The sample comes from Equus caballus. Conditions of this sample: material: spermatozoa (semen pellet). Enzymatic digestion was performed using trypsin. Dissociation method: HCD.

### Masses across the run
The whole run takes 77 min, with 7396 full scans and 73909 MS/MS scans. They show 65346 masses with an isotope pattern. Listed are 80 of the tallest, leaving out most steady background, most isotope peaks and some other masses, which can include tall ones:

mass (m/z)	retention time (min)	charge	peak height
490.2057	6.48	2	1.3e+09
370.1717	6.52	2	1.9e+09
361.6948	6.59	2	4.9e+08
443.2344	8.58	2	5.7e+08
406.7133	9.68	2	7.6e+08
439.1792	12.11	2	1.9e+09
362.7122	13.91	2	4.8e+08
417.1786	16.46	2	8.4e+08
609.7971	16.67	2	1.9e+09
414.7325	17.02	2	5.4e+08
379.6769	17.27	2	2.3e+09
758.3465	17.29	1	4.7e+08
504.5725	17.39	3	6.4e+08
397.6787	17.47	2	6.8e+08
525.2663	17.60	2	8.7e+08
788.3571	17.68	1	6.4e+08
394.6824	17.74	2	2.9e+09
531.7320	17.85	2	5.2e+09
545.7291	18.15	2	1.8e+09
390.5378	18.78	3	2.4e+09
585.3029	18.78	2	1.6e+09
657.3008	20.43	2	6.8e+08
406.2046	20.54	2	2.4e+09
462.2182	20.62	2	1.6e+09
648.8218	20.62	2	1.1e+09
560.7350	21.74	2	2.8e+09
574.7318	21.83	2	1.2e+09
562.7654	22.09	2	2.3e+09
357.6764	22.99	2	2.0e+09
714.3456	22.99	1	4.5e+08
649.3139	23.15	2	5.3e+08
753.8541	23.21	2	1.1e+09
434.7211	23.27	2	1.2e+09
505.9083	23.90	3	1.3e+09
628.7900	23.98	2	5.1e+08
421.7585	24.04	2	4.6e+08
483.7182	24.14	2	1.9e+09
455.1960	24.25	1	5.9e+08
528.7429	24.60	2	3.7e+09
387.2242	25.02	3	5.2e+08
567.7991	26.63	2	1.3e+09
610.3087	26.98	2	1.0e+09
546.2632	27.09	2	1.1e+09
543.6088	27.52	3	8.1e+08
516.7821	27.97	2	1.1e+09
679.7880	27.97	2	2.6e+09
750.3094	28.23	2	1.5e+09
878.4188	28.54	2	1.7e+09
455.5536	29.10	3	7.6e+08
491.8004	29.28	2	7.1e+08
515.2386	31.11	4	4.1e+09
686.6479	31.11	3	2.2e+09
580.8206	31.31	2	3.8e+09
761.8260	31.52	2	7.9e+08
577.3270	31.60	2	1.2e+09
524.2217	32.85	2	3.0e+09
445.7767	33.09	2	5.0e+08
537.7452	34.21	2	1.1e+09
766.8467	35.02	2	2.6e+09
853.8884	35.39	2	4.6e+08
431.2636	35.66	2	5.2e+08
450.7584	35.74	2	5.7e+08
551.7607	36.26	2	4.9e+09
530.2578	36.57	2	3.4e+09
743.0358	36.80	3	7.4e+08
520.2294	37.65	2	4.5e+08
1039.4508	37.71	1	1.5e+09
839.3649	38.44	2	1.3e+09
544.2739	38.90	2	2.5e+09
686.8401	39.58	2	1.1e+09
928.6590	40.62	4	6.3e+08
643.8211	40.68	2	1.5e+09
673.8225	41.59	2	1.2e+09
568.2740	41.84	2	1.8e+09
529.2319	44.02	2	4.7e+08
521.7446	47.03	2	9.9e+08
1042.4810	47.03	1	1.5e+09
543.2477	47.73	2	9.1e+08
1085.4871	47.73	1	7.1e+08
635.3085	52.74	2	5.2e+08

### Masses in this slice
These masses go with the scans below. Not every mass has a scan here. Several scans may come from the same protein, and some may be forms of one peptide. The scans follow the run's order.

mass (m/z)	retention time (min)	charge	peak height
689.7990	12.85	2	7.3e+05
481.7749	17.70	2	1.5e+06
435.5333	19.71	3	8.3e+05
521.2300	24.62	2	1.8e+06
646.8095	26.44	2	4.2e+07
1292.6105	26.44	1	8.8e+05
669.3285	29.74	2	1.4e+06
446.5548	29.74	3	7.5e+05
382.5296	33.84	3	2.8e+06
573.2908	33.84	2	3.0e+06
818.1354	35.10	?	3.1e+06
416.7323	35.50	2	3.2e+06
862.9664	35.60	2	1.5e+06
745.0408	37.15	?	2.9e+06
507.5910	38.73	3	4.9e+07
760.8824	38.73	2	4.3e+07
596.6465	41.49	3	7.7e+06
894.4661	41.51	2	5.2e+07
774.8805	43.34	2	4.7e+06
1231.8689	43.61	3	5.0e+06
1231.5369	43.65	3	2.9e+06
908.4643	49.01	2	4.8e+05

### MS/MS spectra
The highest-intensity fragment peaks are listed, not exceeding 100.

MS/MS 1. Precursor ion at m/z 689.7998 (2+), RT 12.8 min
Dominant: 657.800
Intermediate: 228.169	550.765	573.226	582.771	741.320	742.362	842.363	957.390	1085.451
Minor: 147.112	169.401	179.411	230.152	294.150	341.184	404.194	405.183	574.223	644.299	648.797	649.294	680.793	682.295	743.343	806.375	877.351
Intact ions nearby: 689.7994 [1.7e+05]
Peptide matches: {"(ac)-GDSRDPATDQM(ox)K": "firm"}
Protein: Catalase (CAT, F7D854)
Peaks accounted for: 147.11 = y1, 230.15 = y2-CH4SO, 294.15 = y2, 404.19 = y3-H2O, 405.18 = y3-NH3, 573.23 = b5, 582.77 = y10++, 657.80 = precursor-CH4SO++, 680.79 = precursor-H2O++, 741.32 = b7, 806.38 = y7, 842.36 = b8, 957.39 = b9, 1085.45 = b10

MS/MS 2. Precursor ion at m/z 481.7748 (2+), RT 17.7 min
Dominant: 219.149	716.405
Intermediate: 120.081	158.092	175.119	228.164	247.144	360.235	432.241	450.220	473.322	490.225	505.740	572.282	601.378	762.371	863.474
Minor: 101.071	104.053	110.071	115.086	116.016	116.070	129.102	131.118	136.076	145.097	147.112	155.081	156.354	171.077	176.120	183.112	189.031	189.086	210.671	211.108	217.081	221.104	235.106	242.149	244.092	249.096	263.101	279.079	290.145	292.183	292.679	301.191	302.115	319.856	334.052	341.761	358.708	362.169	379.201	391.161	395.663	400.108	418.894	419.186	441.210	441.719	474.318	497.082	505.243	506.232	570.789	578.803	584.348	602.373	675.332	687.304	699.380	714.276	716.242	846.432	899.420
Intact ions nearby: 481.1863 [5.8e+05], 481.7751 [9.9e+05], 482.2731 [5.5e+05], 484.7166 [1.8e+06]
Peptide matches: {"VFDQIGKR": "firm"}
Protein: Catalase (CAT, F7D854)
Peaks accounted for: 101.07 = imm. Q, 120.08 = imm. F, 158.09 = y1-NH3, 175.12 = y1, 219.15 = a2, 235.11 = int FD-CO, 242.15 = int QI, 244.09 = int DQ, 247.14 = b2, 263.10 = int FD, 292.68 = y5-NH3++, 301.19 = y5++, 358.71 = y6++, 360.24 = y3, 362.17 = b3, 391.16 = int FDQ, 432.24 = y7++, 473.32 = y4, 490.23 = b4, 584.35 = y5-NH3, 601.38 = y5, 699.38 = y6-NH3, 716.41 = y6, 863.47 = y7

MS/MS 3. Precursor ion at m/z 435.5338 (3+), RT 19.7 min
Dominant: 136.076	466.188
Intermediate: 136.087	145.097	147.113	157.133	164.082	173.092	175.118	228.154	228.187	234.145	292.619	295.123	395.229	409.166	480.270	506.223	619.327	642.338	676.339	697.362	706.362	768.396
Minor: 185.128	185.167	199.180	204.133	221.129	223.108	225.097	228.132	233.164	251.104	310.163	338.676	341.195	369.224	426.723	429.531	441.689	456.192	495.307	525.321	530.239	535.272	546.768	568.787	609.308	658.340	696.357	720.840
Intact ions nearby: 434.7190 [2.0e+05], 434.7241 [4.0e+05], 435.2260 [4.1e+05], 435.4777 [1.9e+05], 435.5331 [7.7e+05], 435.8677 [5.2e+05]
Peptide matches: {"(+26)-HMNGYGSHTFK": "good"}
Protein: Catalase (CAT, F7D854)
Peaks accounted for: 136.08 = imm. Y, 136.09 = a1, 147.11 = y1, 164.08 = b1, 225.10 = int SH, 295.12 = b2, 310.16 = y5++, 338.68 = y6++, 395.23 = y3, 409.17 = b3, 429.53 = precursor-H2O+++, 466.19 = b4, 619.33 = y5, 658.34 = y6-H2O, 676.34 = y6

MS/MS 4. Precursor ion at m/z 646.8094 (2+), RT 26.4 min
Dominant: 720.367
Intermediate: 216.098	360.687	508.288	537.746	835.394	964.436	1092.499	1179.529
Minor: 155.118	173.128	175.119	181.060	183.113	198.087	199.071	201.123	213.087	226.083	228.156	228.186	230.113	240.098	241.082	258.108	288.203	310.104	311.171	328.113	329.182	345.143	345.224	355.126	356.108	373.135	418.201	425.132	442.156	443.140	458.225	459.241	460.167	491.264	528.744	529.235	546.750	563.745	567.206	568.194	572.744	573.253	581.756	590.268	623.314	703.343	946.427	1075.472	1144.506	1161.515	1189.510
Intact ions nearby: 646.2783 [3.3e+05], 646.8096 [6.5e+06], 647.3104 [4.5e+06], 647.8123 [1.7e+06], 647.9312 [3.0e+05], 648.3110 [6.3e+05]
Peptide matches: {"LSQEDPDYGLR": "firm"}
Protein: Catalase (CAT, F7D854)
Peaks accounted for: 173.13 = a2, 175.12 = y1, 183.11 = b2-H2O, 198.09 = int SQ-H2O, 201.12 = b2, 213.09 = int DP, 216.10 = int SQ, 230.11 = int QE-CO, 240.10 = int QE-H2O, 258.11 = int QE, 288.20 = y2, 311.17 = b3-H2O, 328.11 = int DPD, 329.18 = b3, 345.14 = int SQE, 345.22 = y3, 355.13 = int QED-H2O, 360.69 = y6++, 373.14 = int QED, 418.20 = y7++, 458.23 = b4, 460.17 = int SQED, 491.26 = y4-NH3, 508.29 = y4, 537.75 = y9-H2O++, 546.75 = y9++, 573.25 = b5, 581.76 = y10-NH3++, 590.27 = y10++, 623.31 = y5, 703.34 = y6-NH3, 720.37 = y6, 835.39 = y7, 946.43 = y8-H2O, 964.44 = y8, 1075.47 = y9-NH3, 1092.50 = y9, 1161.52 = y10-H2O, 1179.53 = y10

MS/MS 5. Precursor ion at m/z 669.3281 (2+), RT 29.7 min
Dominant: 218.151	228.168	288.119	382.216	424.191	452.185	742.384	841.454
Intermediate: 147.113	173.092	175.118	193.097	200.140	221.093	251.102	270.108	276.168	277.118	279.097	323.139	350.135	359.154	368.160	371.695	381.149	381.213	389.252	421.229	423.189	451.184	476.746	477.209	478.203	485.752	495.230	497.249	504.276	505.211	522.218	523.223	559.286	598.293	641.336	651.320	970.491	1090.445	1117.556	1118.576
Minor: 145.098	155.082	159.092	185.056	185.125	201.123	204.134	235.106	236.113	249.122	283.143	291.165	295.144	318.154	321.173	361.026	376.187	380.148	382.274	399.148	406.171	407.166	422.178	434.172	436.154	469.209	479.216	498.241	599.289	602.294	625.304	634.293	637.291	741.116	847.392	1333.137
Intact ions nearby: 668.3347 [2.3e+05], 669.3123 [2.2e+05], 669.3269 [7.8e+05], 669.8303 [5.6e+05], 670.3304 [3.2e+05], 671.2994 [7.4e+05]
Peptide matches: {"GYFEVTHDITR": "firm"}
Protein: Catalase (CAT, F7D854)
Peaks accounted for: 175.12 = y1, 193.10 = a2, 221.09 = b2, 276.17 = y2, 321.17 = y5++, 368.16 = b3, 371.70 = y6++, 376.19 = int FEV, 389.25 = y3, 421.23 = y7++, 476.75 = y8-H2O++, 485.75 = y8++, 504.28 = y4, 559.29 = y9++, 641.34 = y5, 742.38 = y6, 841.45 = y7, 970.49 = y8, 1117.56 = y9

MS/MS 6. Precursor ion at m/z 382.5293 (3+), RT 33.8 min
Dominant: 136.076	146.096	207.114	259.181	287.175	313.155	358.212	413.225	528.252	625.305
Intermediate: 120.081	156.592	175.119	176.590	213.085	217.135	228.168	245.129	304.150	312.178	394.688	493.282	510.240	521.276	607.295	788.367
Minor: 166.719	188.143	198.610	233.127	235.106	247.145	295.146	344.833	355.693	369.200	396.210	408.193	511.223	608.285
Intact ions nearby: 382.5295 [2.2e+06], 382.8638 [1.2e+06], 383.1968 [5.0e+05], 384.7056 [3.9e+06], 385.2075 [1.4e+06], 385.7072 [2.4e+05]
Peptide matches: {"(+26)-LFAYPDTHR": "good"}
Protein: Catalase (CAT, F7D854)
Peaks accounted for: 120.08 = imm. F, 136.08 = imm. Y, 156.59 = y2++, 175.12 = y1, 207.11 = y3++, 213.09 = int PD, 235.11 = int AY, 259.18 = a2, 287.18 = b2, 304.15 = y5-H2O++, 312.18 = y2, 313.16 = y5++, 358.21 = b3, 394.69 = y6++, 413.23 = y3, 493.28 = a4, 510.24 = y4-H2O, 511.22 = y4-NH3, 521.28 = b4, 528.25 = y4, 607.30 = y5-H2O, 625.31 = y5, 788.37 = y6

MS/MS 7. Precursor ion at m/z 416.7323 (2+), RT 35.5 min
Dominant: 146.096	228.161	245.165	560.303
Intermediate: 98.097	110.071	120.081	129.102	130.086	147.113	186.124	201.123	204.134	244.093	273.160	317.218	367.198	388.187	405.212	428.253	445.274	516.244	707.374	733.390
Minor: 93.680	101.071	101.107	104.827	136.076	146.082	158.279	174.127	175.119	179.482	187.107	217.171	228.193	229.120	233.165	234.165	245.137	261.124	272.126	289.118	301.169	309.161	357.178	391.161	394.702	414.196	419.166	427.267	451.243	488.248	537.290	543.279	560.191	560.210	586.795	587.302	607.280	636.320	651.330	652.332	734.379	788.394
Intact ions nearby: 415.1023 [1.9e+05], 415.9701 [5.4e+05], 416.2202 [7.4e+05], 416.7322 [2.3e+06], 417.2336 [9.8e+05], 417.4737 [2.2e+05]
Peptide matches: {"(+26)-VFDQIGK": "good"}
Protein: Catalase (CAT, F7D854)
Peaks accounted for: 98.10 = a1, 101.07 = imm. Q, 101.11 = imm. K, 120.08 = imm. F, 129.10 = y1-H2O, 130.09 = y1-NH3, 147.11 = y1, 186.12 = y2-H2O, 187.11 = y2-NH3, 204.13 = y2, 244.09 = int DQ, 245.17 = a2, 273.16 = b2, 317.22 = y3, 357.18 = int DQI, 388.19 = b3, 391.16 = int FDQ, 414.20 = int DQIG, 427.27 = y4-H2O, 428.25 = y4-NH3, 445.27 = y4, 488.25 = a4, 516.24 = b4, 543.28 = y5-NH3, 560.30 = y5, 707.37 = y6

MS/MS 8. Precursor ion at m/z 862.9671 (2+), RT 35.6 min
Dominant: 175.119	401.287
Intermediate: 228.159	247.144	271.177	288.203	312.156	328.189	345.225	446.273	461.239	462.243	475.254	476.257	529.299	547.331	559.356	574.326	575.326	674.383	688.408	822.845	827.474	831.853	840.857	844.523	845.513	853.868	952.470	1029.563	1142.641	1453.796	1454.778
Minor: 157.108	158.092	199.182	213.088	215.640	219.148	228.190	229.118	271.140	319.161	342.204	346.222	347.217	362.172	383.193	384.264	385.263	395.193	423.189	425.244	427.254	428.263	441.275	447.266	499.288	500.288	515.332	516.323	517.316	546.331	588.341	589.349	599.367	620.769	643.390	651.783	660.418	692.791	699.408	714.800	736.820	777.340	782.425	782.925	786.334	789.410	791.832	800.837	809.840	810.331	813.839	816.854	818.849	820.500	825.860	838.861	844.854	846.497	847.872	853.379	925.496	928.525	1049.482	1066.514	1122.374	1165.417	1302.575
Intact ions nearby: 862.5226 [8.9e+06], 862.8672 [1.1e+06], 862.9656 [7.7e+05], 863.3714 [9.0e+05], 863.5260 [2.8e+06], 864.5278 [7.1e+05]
Peptide matches: {"AAQPDVLTTGAGIPIGDK at M+1": "good"}
Protein: a variant or close relative of Catalase (CAT, F7D854)
Peaks accounted for: 271.14 = b3, 319.16 = y3, 529.30 = y5, 699.41 = y7, 782.43 = y16-H2O++, 782.93 = y16-NH3++, 827.47 = y9, 928.53 = y10, 1029.56 = y11, 1142.64 = y12, 1453.80 = y15

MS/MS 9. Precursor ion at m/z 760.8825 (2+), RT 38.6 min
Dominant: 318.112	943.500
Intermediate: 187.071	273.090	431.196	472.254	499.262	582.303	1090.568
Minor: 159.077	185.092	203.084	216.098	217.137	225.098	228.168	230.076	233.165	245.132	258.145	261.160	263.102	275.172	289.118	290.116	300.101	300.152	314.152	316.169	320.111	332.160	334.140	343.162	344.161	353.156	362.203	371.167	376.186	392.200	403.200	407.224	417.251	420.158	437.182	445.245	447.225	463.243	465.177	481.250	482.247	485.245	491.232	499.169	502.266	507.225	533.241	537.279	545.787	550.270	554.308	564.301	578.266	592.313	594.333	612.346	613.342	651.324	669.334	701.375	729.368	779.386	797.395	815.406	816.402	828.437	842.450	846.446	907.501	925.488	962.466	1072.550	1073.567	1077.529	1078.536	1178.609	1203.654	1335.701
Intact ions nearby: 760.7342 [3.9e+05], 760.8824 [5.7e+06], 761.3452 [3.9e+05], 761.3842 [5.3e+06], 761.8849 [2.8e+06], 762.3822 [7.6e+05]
Peptide matches: {"DAMLFPSFIHSQK": "firm"}
Protein: Catalase (CAT, F7D854)
Peaks accounted for: 159.08 = a2, 185.09 = int PS, 187.07 = b2, 203.08 = int AM, 216.10 = int SQ, 217.14 = int ML-CO, 225.10 = int HS, 233.17 = int LF-CO, 245.13 = int ML, 258.15 = y2-NH3, 261.16 = int LF, 275.17 = y2, 290.12 = a3, 300.10 = b3-H2O, 314.15 = int FPS-H2O, 316.17 = int AML, 318.11 = b3, 332.16 = int FPS, 353.16 = int HSQ, 362.20 = y3, 392.20 = int MLF, 403.20 = a4, 431.20 = b4, 445.25 = int LFPS, 463.24 = y8-H2O++, 472.25 = y8++, 481.25 = y4-H2O, 499.26 = y4, 537.28 = y9-NH3++, 545.79 = y9++, 550.27 = a5, 578.27 = b5, 582.30 = int PSFIH, 594.33 = y5-H2O, 612.35 = y5, 669.33 = int PSFIHS, 828.44 = y7-H2O, 846.45 = y7, 925.49 = y8-H2O, 943.50 = y8, 1072.55 = y9-H2O, 1090.57 = y9, 1203.65 = y10

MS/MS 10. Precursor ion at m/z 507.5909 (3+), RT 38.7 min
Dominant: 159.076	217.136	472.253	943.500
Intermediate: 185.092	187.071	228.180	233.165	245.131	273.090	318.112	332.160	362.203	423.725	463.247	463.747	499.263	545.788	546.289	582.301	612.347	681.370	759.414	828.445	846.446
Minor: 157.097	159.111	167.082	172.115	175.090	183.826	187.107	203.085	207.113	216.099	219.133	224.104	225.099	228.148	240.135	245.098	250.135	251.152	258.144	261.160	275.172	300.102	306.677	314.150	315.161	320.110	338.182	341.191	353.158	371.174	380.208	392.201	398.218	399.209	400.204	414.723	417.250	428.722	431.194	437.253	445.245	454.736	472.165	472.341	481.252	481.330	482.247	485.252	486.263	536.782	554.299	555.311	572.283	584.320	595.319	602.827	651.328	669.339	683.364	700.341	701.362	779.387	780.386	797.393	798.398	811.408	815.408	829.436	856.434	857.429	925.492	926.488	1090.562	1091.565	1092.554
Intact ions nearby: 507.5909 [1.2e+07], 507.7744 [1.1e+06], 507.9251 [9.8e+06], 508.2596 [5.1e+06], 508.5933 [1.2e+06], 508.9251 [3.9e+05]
The same neutral mass as scan 9, in a different charge state and at about the same time. Shared peaks include scan 9's y3, y4, y5, y7, y8, y8++, y9 and y9++.
Peptide matches: {"DAMLFPSFIHSQK": "firm"}
Protein: Catalase (CAT, F7D854)
Peaks accounted for: 157.10 = int PS-CO, 159.08 = a2, 167.08 = int PS-H2O, 175.09 = int AM-CO, 185.09 = int PS, 187.07 = b2, 203.09 = int AM, 216.10 = int SQ, 217.14 = int ML-CO, 225.10 = int HS, 233.17 = int LF-CO, 245.13 = int ML, 250.14 = y4++, 251.15 = int IH, 258.14 = y2-NH3, 261.16 = int LF, 275.17 = y2, 300.10 = b3-H2O, 306.68 = y5++, 314.15 = int FPS-H2O, 318.11 = b3, 332.16 = int FPS, 338.18 = int IHS, 353.16 = int HSQ, 362.20 = y3, 380.21 = y6++, 392.20 = int MLF, 398.22 = int FIH, 414.72 = y7-H2O++, 423.73 = y7++, 431.19 = b4, 445.25 = int LFPS, 463.25 = y8-H2O++, 463.75 = y8-H2O++ M+1, 472.25 = y8++, 481.25 = y4-H2O, 485.25 = int SFIH, 499.26 = y4, 536.78 = y9-H2O++, 545.79 = y9++, 546.29 = y9++ M+1, 582.30 = int PSFIH, 595.32 = y5-NH3, 612.35 = y5, 669.34 = int PSFIHS, 759.41 = y6, 846.45 = y7, 925.49 = y8-H2O, 926.49 = y8-H2O M+1, 943.50 = y8, 1090.56 = y9, 1091.57 = y9 M+1

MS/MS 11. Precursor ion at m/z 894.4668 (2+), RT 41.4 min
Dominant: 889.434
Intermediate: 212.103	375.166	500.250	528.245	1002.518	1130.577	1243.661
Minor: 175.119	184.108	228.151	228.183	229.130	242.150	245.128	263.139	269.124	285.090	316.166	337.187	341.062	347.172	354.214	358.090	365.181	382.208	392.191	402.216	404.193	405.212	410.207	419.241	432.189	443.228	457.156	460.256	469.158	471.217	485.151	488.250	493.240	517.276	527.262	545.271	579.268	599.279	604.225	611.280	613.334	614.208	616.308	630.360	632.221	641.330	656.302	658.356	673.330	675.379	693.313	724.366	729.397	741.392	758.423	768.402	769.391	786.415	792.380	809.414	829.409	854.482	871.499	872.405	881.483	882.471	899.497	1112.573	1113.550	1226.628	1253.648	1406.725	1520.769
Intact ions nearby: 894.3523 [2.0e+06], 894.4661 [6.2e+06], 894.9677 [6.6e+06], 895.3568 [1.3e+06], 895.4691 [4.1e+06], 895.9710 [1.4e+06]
Peptide matches: {"LGPNYLQIPVNC(cam)PFR": "firm"}
Protein: Catalase (CAT, F7D854)
Peaks accounted for: 175.12 = y1, 184.11 = int PN-CO, 212.10 = int PN, 242.15 = int LQ, 245.13 = int PF, 269.12 = int GPN, 354.21 = a4, 365.18 = b4-NH3, 375.17 = int PNY, 382.21 = b4, 402.22 = y3-NH3, 405.21 = int YLQ, 419.24 = y3, 432.19 = int GPNY, 488.25 = int PNYL, 517.28 = a5, 527.26 = b5-H2O, 528.25 = b5-NH3, 545.27 = b5, 579.27 = y4, 616.31 = int PNYLQ, 630.36 = a6, 641.33 = b6-NH3, 658.36 = b6, 693.31 = y5, 729.40 = int PNYLQI, 758.42 = a7, 768.40 = b7-H2O, 769.39 = b7-NH3, 786.42 = b7, 792.38 = y6, 809.41 = y13++, 829.41 = y14-NH3++, 871.50 = a8, 872.41 = y7-NH3, 881.48 = b8-H2O, 882.47 = b8-NH3, 889.43 = y7, 899.50 = b8, 1002.52 = y8, 1113.55 = y9-NH3, 1130.58 = y9, 1226.63 = y10-NH3, 1243.66 = y10, 1406.73 = y11, 1520.77 = y12

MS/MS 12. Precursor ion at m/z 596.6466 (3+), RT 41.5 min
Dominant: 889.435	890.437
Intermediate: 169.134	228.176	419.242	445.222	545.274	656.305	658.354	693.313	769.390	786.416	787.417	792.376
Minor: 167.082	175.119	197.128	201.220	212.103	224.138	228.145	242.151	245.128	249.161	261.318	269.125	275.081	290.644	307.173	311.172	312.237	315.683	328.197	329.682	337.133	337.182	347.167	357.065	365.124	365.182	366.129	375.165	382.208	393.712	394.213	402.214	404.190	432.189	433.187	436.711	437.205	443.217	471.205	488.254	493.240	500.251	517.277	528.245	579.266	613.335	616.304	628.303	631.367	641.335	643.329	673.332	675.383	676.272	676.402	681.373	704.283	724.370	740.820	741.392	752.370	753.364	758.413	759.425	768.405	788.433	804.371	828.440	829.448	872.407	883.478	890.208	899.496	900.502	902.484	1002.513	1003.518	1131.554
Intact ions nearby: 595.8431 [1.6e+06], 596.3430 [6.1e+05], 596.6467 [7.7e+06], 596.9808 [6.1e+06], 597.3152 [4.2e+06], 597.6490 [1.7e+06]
The same neutral mass as scan 11, in a different charge state and at about the same time. Recurring here: that scan's b8, y1, y3, y4, y5, y6, y7 and y8.
Peptide matches: {"LGPNYLQIPVNC(cam)PFR": "firm"}
Protein: Catalase (CAT, F7D854)
Peaks accounted for: 169.13 = int PV-CO, 175.12 = y1, 197.13 = int PV, 212.10 = int PN, 242.15 = int LQ, 245.13 = int PF, 269.13 = int GPN, 275.08 = int NC(cam), 311.17 = int PVN, 365.18 = b4-NH3, 375.17 = int PNY, 382.21 = b4, 402.21 = y3-NH3, 419.24 = y3, 432.19 = int GPNY, 436.71 = y7-NH3++, 445.22 = y7++, 471.21 = int PVNC(cam), 517.28 = a5, 528.25 = b5-NH3, 545.27 = b5, 579.27 = y4, 641.34 = b6-NH3, 658.35 = b6, 693.31 = y5, 752.37 = y12-NH3++, 768.41 = b7-H2O, 769.39 = b7-NH3, 786.42 = b7, 792.38 = y6, 872.41 = y7-NH3, 889.44 = y7, 899.50 = b8, 1002.51 = y8

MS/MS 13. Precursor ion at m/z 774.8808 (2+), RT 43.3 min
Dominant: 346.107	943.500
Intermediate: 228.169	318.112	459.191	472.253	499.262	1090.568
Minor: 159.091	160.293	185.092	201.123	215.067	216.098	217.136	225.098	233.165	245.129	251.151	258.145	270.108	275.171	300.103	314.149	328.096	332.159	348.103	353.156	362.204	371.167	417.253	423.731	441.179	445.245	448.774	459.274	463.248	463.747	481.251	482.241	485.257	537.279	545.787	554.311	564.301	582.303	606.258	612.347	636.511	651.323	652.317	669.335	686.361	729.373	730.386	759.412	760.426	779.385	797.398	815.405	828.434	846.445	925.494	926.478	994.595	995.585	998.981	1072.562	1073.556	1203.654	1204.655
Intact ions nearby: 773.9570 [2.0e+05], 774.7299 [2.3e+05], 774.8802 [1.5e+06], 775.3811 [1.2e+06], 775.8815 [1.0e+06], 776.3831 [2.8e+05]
Compared with scan 10, the neutral mass is about 28.00 Da heavier. Recurring here: that scan's y5, y6, y7, y7++, y8, y8++, y9 and y9++. Moved by the same mass: scan 10's b2 to 215.07, b3 to 346.11, b4 to 459.19.
Peptide matches: {"(fo)-DAMLFPSFIHSQK": "good"}
Protein: Catalase (CAT, F7D854)
Peaks accounted for: 185.09 = int PS, 215.07 = b2, 216.10 = int SQ, 225.10 = int HS, 245.13 = int FP, 251.15 = int IH, 258.15 = y2-NH3, 275.17 = y2, 314.15 = int FPS-H2O, 318.11 = a3, 328.10 = b3-H2O, 332.16 = int FPS, 346.11 = b3, 353.16 = int HSQ, 362.20 = y3, 423.73 = y7++, 441.18 = b4-H2O, 445.25 = int LFPS, 459.19 = b4, 463.25 = y8-H2O++, 472.25 = y8++, 481.25 = y4-H2O, 482.24 = y4-NH3, 499.26 = y4, 537.28 = y9-NH3++, 545.79 = y9++, 582.30 = int PSFIH, 606.26 = b5, 612.35 = y5, 669.34 = int PSFIHS, 759.41 = y6, 828.43 = y7-H2O, 846.45 = y7, 925.49 = y8-H2O, 926.48 = y8-NH3, 943.50 = y8, 1072.56 = y9-H2O, 1073.56 = y9-H2O M+1, 1090.57 = y9, 1203.65 = y10, 1204.66 = y10 M+1

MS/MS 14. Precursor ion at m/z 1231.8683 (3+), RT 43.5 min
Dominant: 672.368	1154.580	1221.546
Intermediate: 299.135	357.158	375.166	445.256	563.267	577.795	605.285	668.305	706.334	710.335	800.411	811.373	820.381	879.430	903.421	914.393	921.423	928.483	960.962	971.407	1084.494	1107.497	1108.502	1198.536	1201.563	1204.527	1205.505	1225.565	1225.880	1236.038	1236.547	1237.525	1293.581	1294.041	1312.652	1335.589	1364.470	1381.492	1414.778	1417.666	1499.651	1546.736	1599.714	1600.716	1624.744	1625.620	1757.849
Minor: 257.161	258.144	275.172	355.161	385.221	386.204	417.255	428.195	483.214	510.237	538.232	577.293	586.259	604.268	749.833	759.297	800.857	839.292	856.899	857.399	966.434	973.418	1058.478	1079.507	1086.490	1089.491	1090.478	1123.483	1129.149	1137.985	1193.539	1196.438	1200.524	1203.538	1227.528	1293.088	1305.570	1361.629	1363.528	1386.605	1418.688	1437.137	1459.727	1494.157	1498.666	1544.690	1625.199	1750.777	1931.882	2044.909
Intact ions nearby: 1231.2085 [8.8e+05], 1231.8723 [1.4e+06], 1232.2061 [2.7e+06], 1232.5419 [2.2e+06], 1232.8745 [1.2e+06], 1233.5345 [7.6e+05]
Peptide matches: {"DGPMC(cam)MFDNQGGAP(ox)NYYPNSFSAPEQQPSALER at M+2": "fair", "DGPMC(cam)M(ox)FDNQGGAPNYYPNSFSAPEQQPSALER at M+2": "speculative", "DGPM(ox)C(cam)MFDNQGGAPNYYPNSFSAPEQQPSALER at M+2": "speculative"}
The fragments leave the site open.
Protein: Catalase (CAT, F7D854)
Peaks accounted for (first sequence): 299.14 = int AP(ox)N, 355.16 = int PEQ, 375.17 = int YPN, 538.23 = int NYYP, 577.80 = y10++, 672.37 = y6, 839.29 = b7, 879.43 = y16++, 928.48 = y8, 960.96 = y17++, 1154.58 = y10, 1312.65 = y12, 1364.47 = b13-NH3, 1381.49 = b13, 1459.73 = y13, 1546.74 = y14, 1757.85 = y16

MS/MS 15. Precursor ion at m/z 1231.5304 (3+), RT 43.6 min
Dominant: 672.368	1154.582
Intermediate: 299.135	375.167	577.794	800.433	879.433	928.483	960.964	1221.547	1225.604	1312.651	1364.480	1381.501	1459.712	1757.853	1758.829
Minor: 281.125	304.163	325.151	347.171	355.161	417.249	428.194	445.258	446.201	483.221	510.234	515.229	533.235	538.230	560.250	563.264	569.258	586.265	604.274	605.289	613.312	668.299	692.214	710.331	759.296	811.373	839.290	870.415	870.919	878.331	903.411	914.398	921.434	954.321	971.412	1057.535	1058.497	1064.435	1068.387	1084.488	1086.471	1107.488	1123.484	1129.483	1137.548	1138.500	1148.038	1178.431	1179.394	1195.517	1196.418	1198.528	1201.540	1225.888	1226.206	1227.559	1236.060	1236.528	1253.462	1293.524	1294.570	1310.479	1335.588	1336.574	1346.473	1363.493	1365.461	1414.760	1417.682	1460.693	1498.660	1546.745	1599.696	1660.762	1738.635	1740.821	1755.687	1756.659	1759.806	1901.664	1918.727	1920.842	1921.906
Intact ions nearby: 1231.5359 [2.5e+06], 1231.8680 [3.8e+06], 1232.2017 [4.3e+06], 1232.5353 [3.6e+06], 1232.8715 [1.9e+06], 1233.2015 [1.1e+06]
Peptide matches: {"DGPMC(cam)MFDNQGGAP(ox)NYYPNSFSAPEQQPSALER at M+1": "good"}
Protein: Catalase (CAT, F7D854)
Peaks accounted for: 299.14 = int AP(ox)N, 304.16 = y2, 355.16 = int PEQ, 375.17 = int YPN, 417.25 = y3, 446.20 = int PNSF, 483.22 = int PEQQ, 533.24 = int PNSFS, 538.23 = int NYYP, 577.79 = y10++, 604.27 = int PNSFSA, 613.31 = y11++, 672.37 = y6, 692.21 = b6, 800.43 = y7, 839.29 = b7, 870.42 = y16-H2O++, 870.92 = y16-NH3++, 879.43 = y16++, 928.48 = y8, 954.32 = b8, 960.96 = y17++, 1057.54 = y9, 1137.55 = y10-NH3, 1154.58 = y10, 1179.39 = b10-NH3, 1196.42 = b10, 1225.60 = y11, 1253.46 = b11, 1310.48 = b12, 1312.65 = y12, 1363.49 = b13-H2O, 1364.48 = b13-NH3, 1381.50 = b13, 1459.71 = y13, 1546.75 = y14, 1660.76 = y15, 1740.82 = y16-NH3, 1757.85 = y16

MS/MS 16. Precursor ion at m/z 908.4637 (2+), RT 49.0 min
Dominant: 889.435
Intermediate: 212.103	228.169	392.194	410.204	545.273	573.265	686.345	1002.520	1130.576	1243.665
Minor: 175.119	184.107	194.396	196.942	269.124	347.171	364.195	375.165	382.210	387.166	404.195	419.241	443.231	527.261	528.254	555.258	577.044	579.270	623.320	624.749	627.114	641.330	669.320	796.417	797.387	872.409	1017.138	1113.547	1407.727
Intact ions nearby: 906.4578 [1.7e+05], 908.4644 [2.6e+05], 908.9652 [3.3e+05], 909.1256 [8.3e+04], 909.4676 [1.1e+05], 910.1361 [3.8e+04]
Against scan 11, this peptide measures about 27.99 Da heavier. Shared peaks include scan 11's y1, y3, y4, y7, y8, y9 and y10. Moved by the same mass: that scan's b4 to 410.20, b5 to 573.27, b6 to 686.35.
Peptide matches: {"(fo)-LGPNYLQIPVNC(cam)PFR": "good"}
Protein: Catalase (CAT, F7D854)
Peaks accounted for: 175.12 = y1, 184.11 = int PN-CO, 212.10 = int PN, 269.12 = int GPN, 375.17 = int PNY, 382.21 = a4, 392.19 = b4-H2O, 410.20 = b4, 419.24 = y3, 545.27 = a5, 555.26 = b5-H2O, 573.27 = b5, 579.27 = y4, 669.32 = b6-NH3, 686.35 = b6, 797.39 = b7-NH3, 872.41 = y7-NH3, 889.44 = y7, 1002.52 = y8, 1113.55 = y9-NH3, 1130.58 = y9, 1243.67 = y10

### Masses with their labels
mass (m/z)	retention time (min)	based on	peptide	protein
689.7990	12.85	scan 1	(ac)-GDSRDPATDQM(ox)K	CAT
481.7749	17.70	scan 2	VFDQIGKR	CAT
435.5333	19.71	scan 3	(+26)-HMNGYGSHTFK	CAT
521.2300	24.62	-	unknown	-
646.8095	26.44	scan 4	LSQEDPDYGLR	CAT
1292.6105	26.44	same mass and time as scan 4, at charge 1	LSQEDPDYGLR	CAT
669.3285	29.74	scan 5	GYFEVTHDITR	CAT
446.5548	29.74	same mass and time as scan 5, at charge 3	GYFEVTHDITR	CAT
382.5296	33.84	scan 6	(+26)-LFAYPDTHR	CAT
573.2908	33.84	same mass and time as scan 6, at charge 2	(+26)-LFAYPDTHR	CAT
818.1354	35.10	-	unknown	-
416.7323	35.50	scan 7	(+26)-VFDQIGK	CAT
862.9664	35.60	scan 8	AAQPDVLTTGAGIPIGDK at M+1	a variant or close relative of CAT
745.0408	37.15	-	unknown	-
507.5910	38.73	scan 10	DAMLFPSFIHSQK	CAT
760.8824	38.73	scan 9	DAMLFPSFIHSQK	CAT
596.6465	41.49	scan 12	LGPNYLQIPVNC(cam)PFR	CAT
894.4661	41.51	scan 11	LGPNYLQIPVNC(cam)PFR	CAT
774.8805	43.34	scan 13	(fo)-DAMLFPSFIHSQK	CAT
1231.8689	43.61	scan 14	DGPMC(cam)MFDNQGGAP(ox)NYYPNSFSAPEQQPSALER at M+2 (site uncertain)	CAT
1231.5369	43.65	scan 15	DGPMC(cam)MFDNQGGAP(ox)NYYPNSFSAPEQQPSALER at M+1	CAT
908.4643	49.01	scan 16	(fo)-LGPNYLQIPVNC(cam)PFR	CAT

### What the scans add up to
- Scans 1, 2, 3, 4, 5, 6, 7, 8, 9, 10, 11, 12, 13, 14, 15 and 16: 11 peptides of Catalase (CAT, F7D854) or of its close relatives.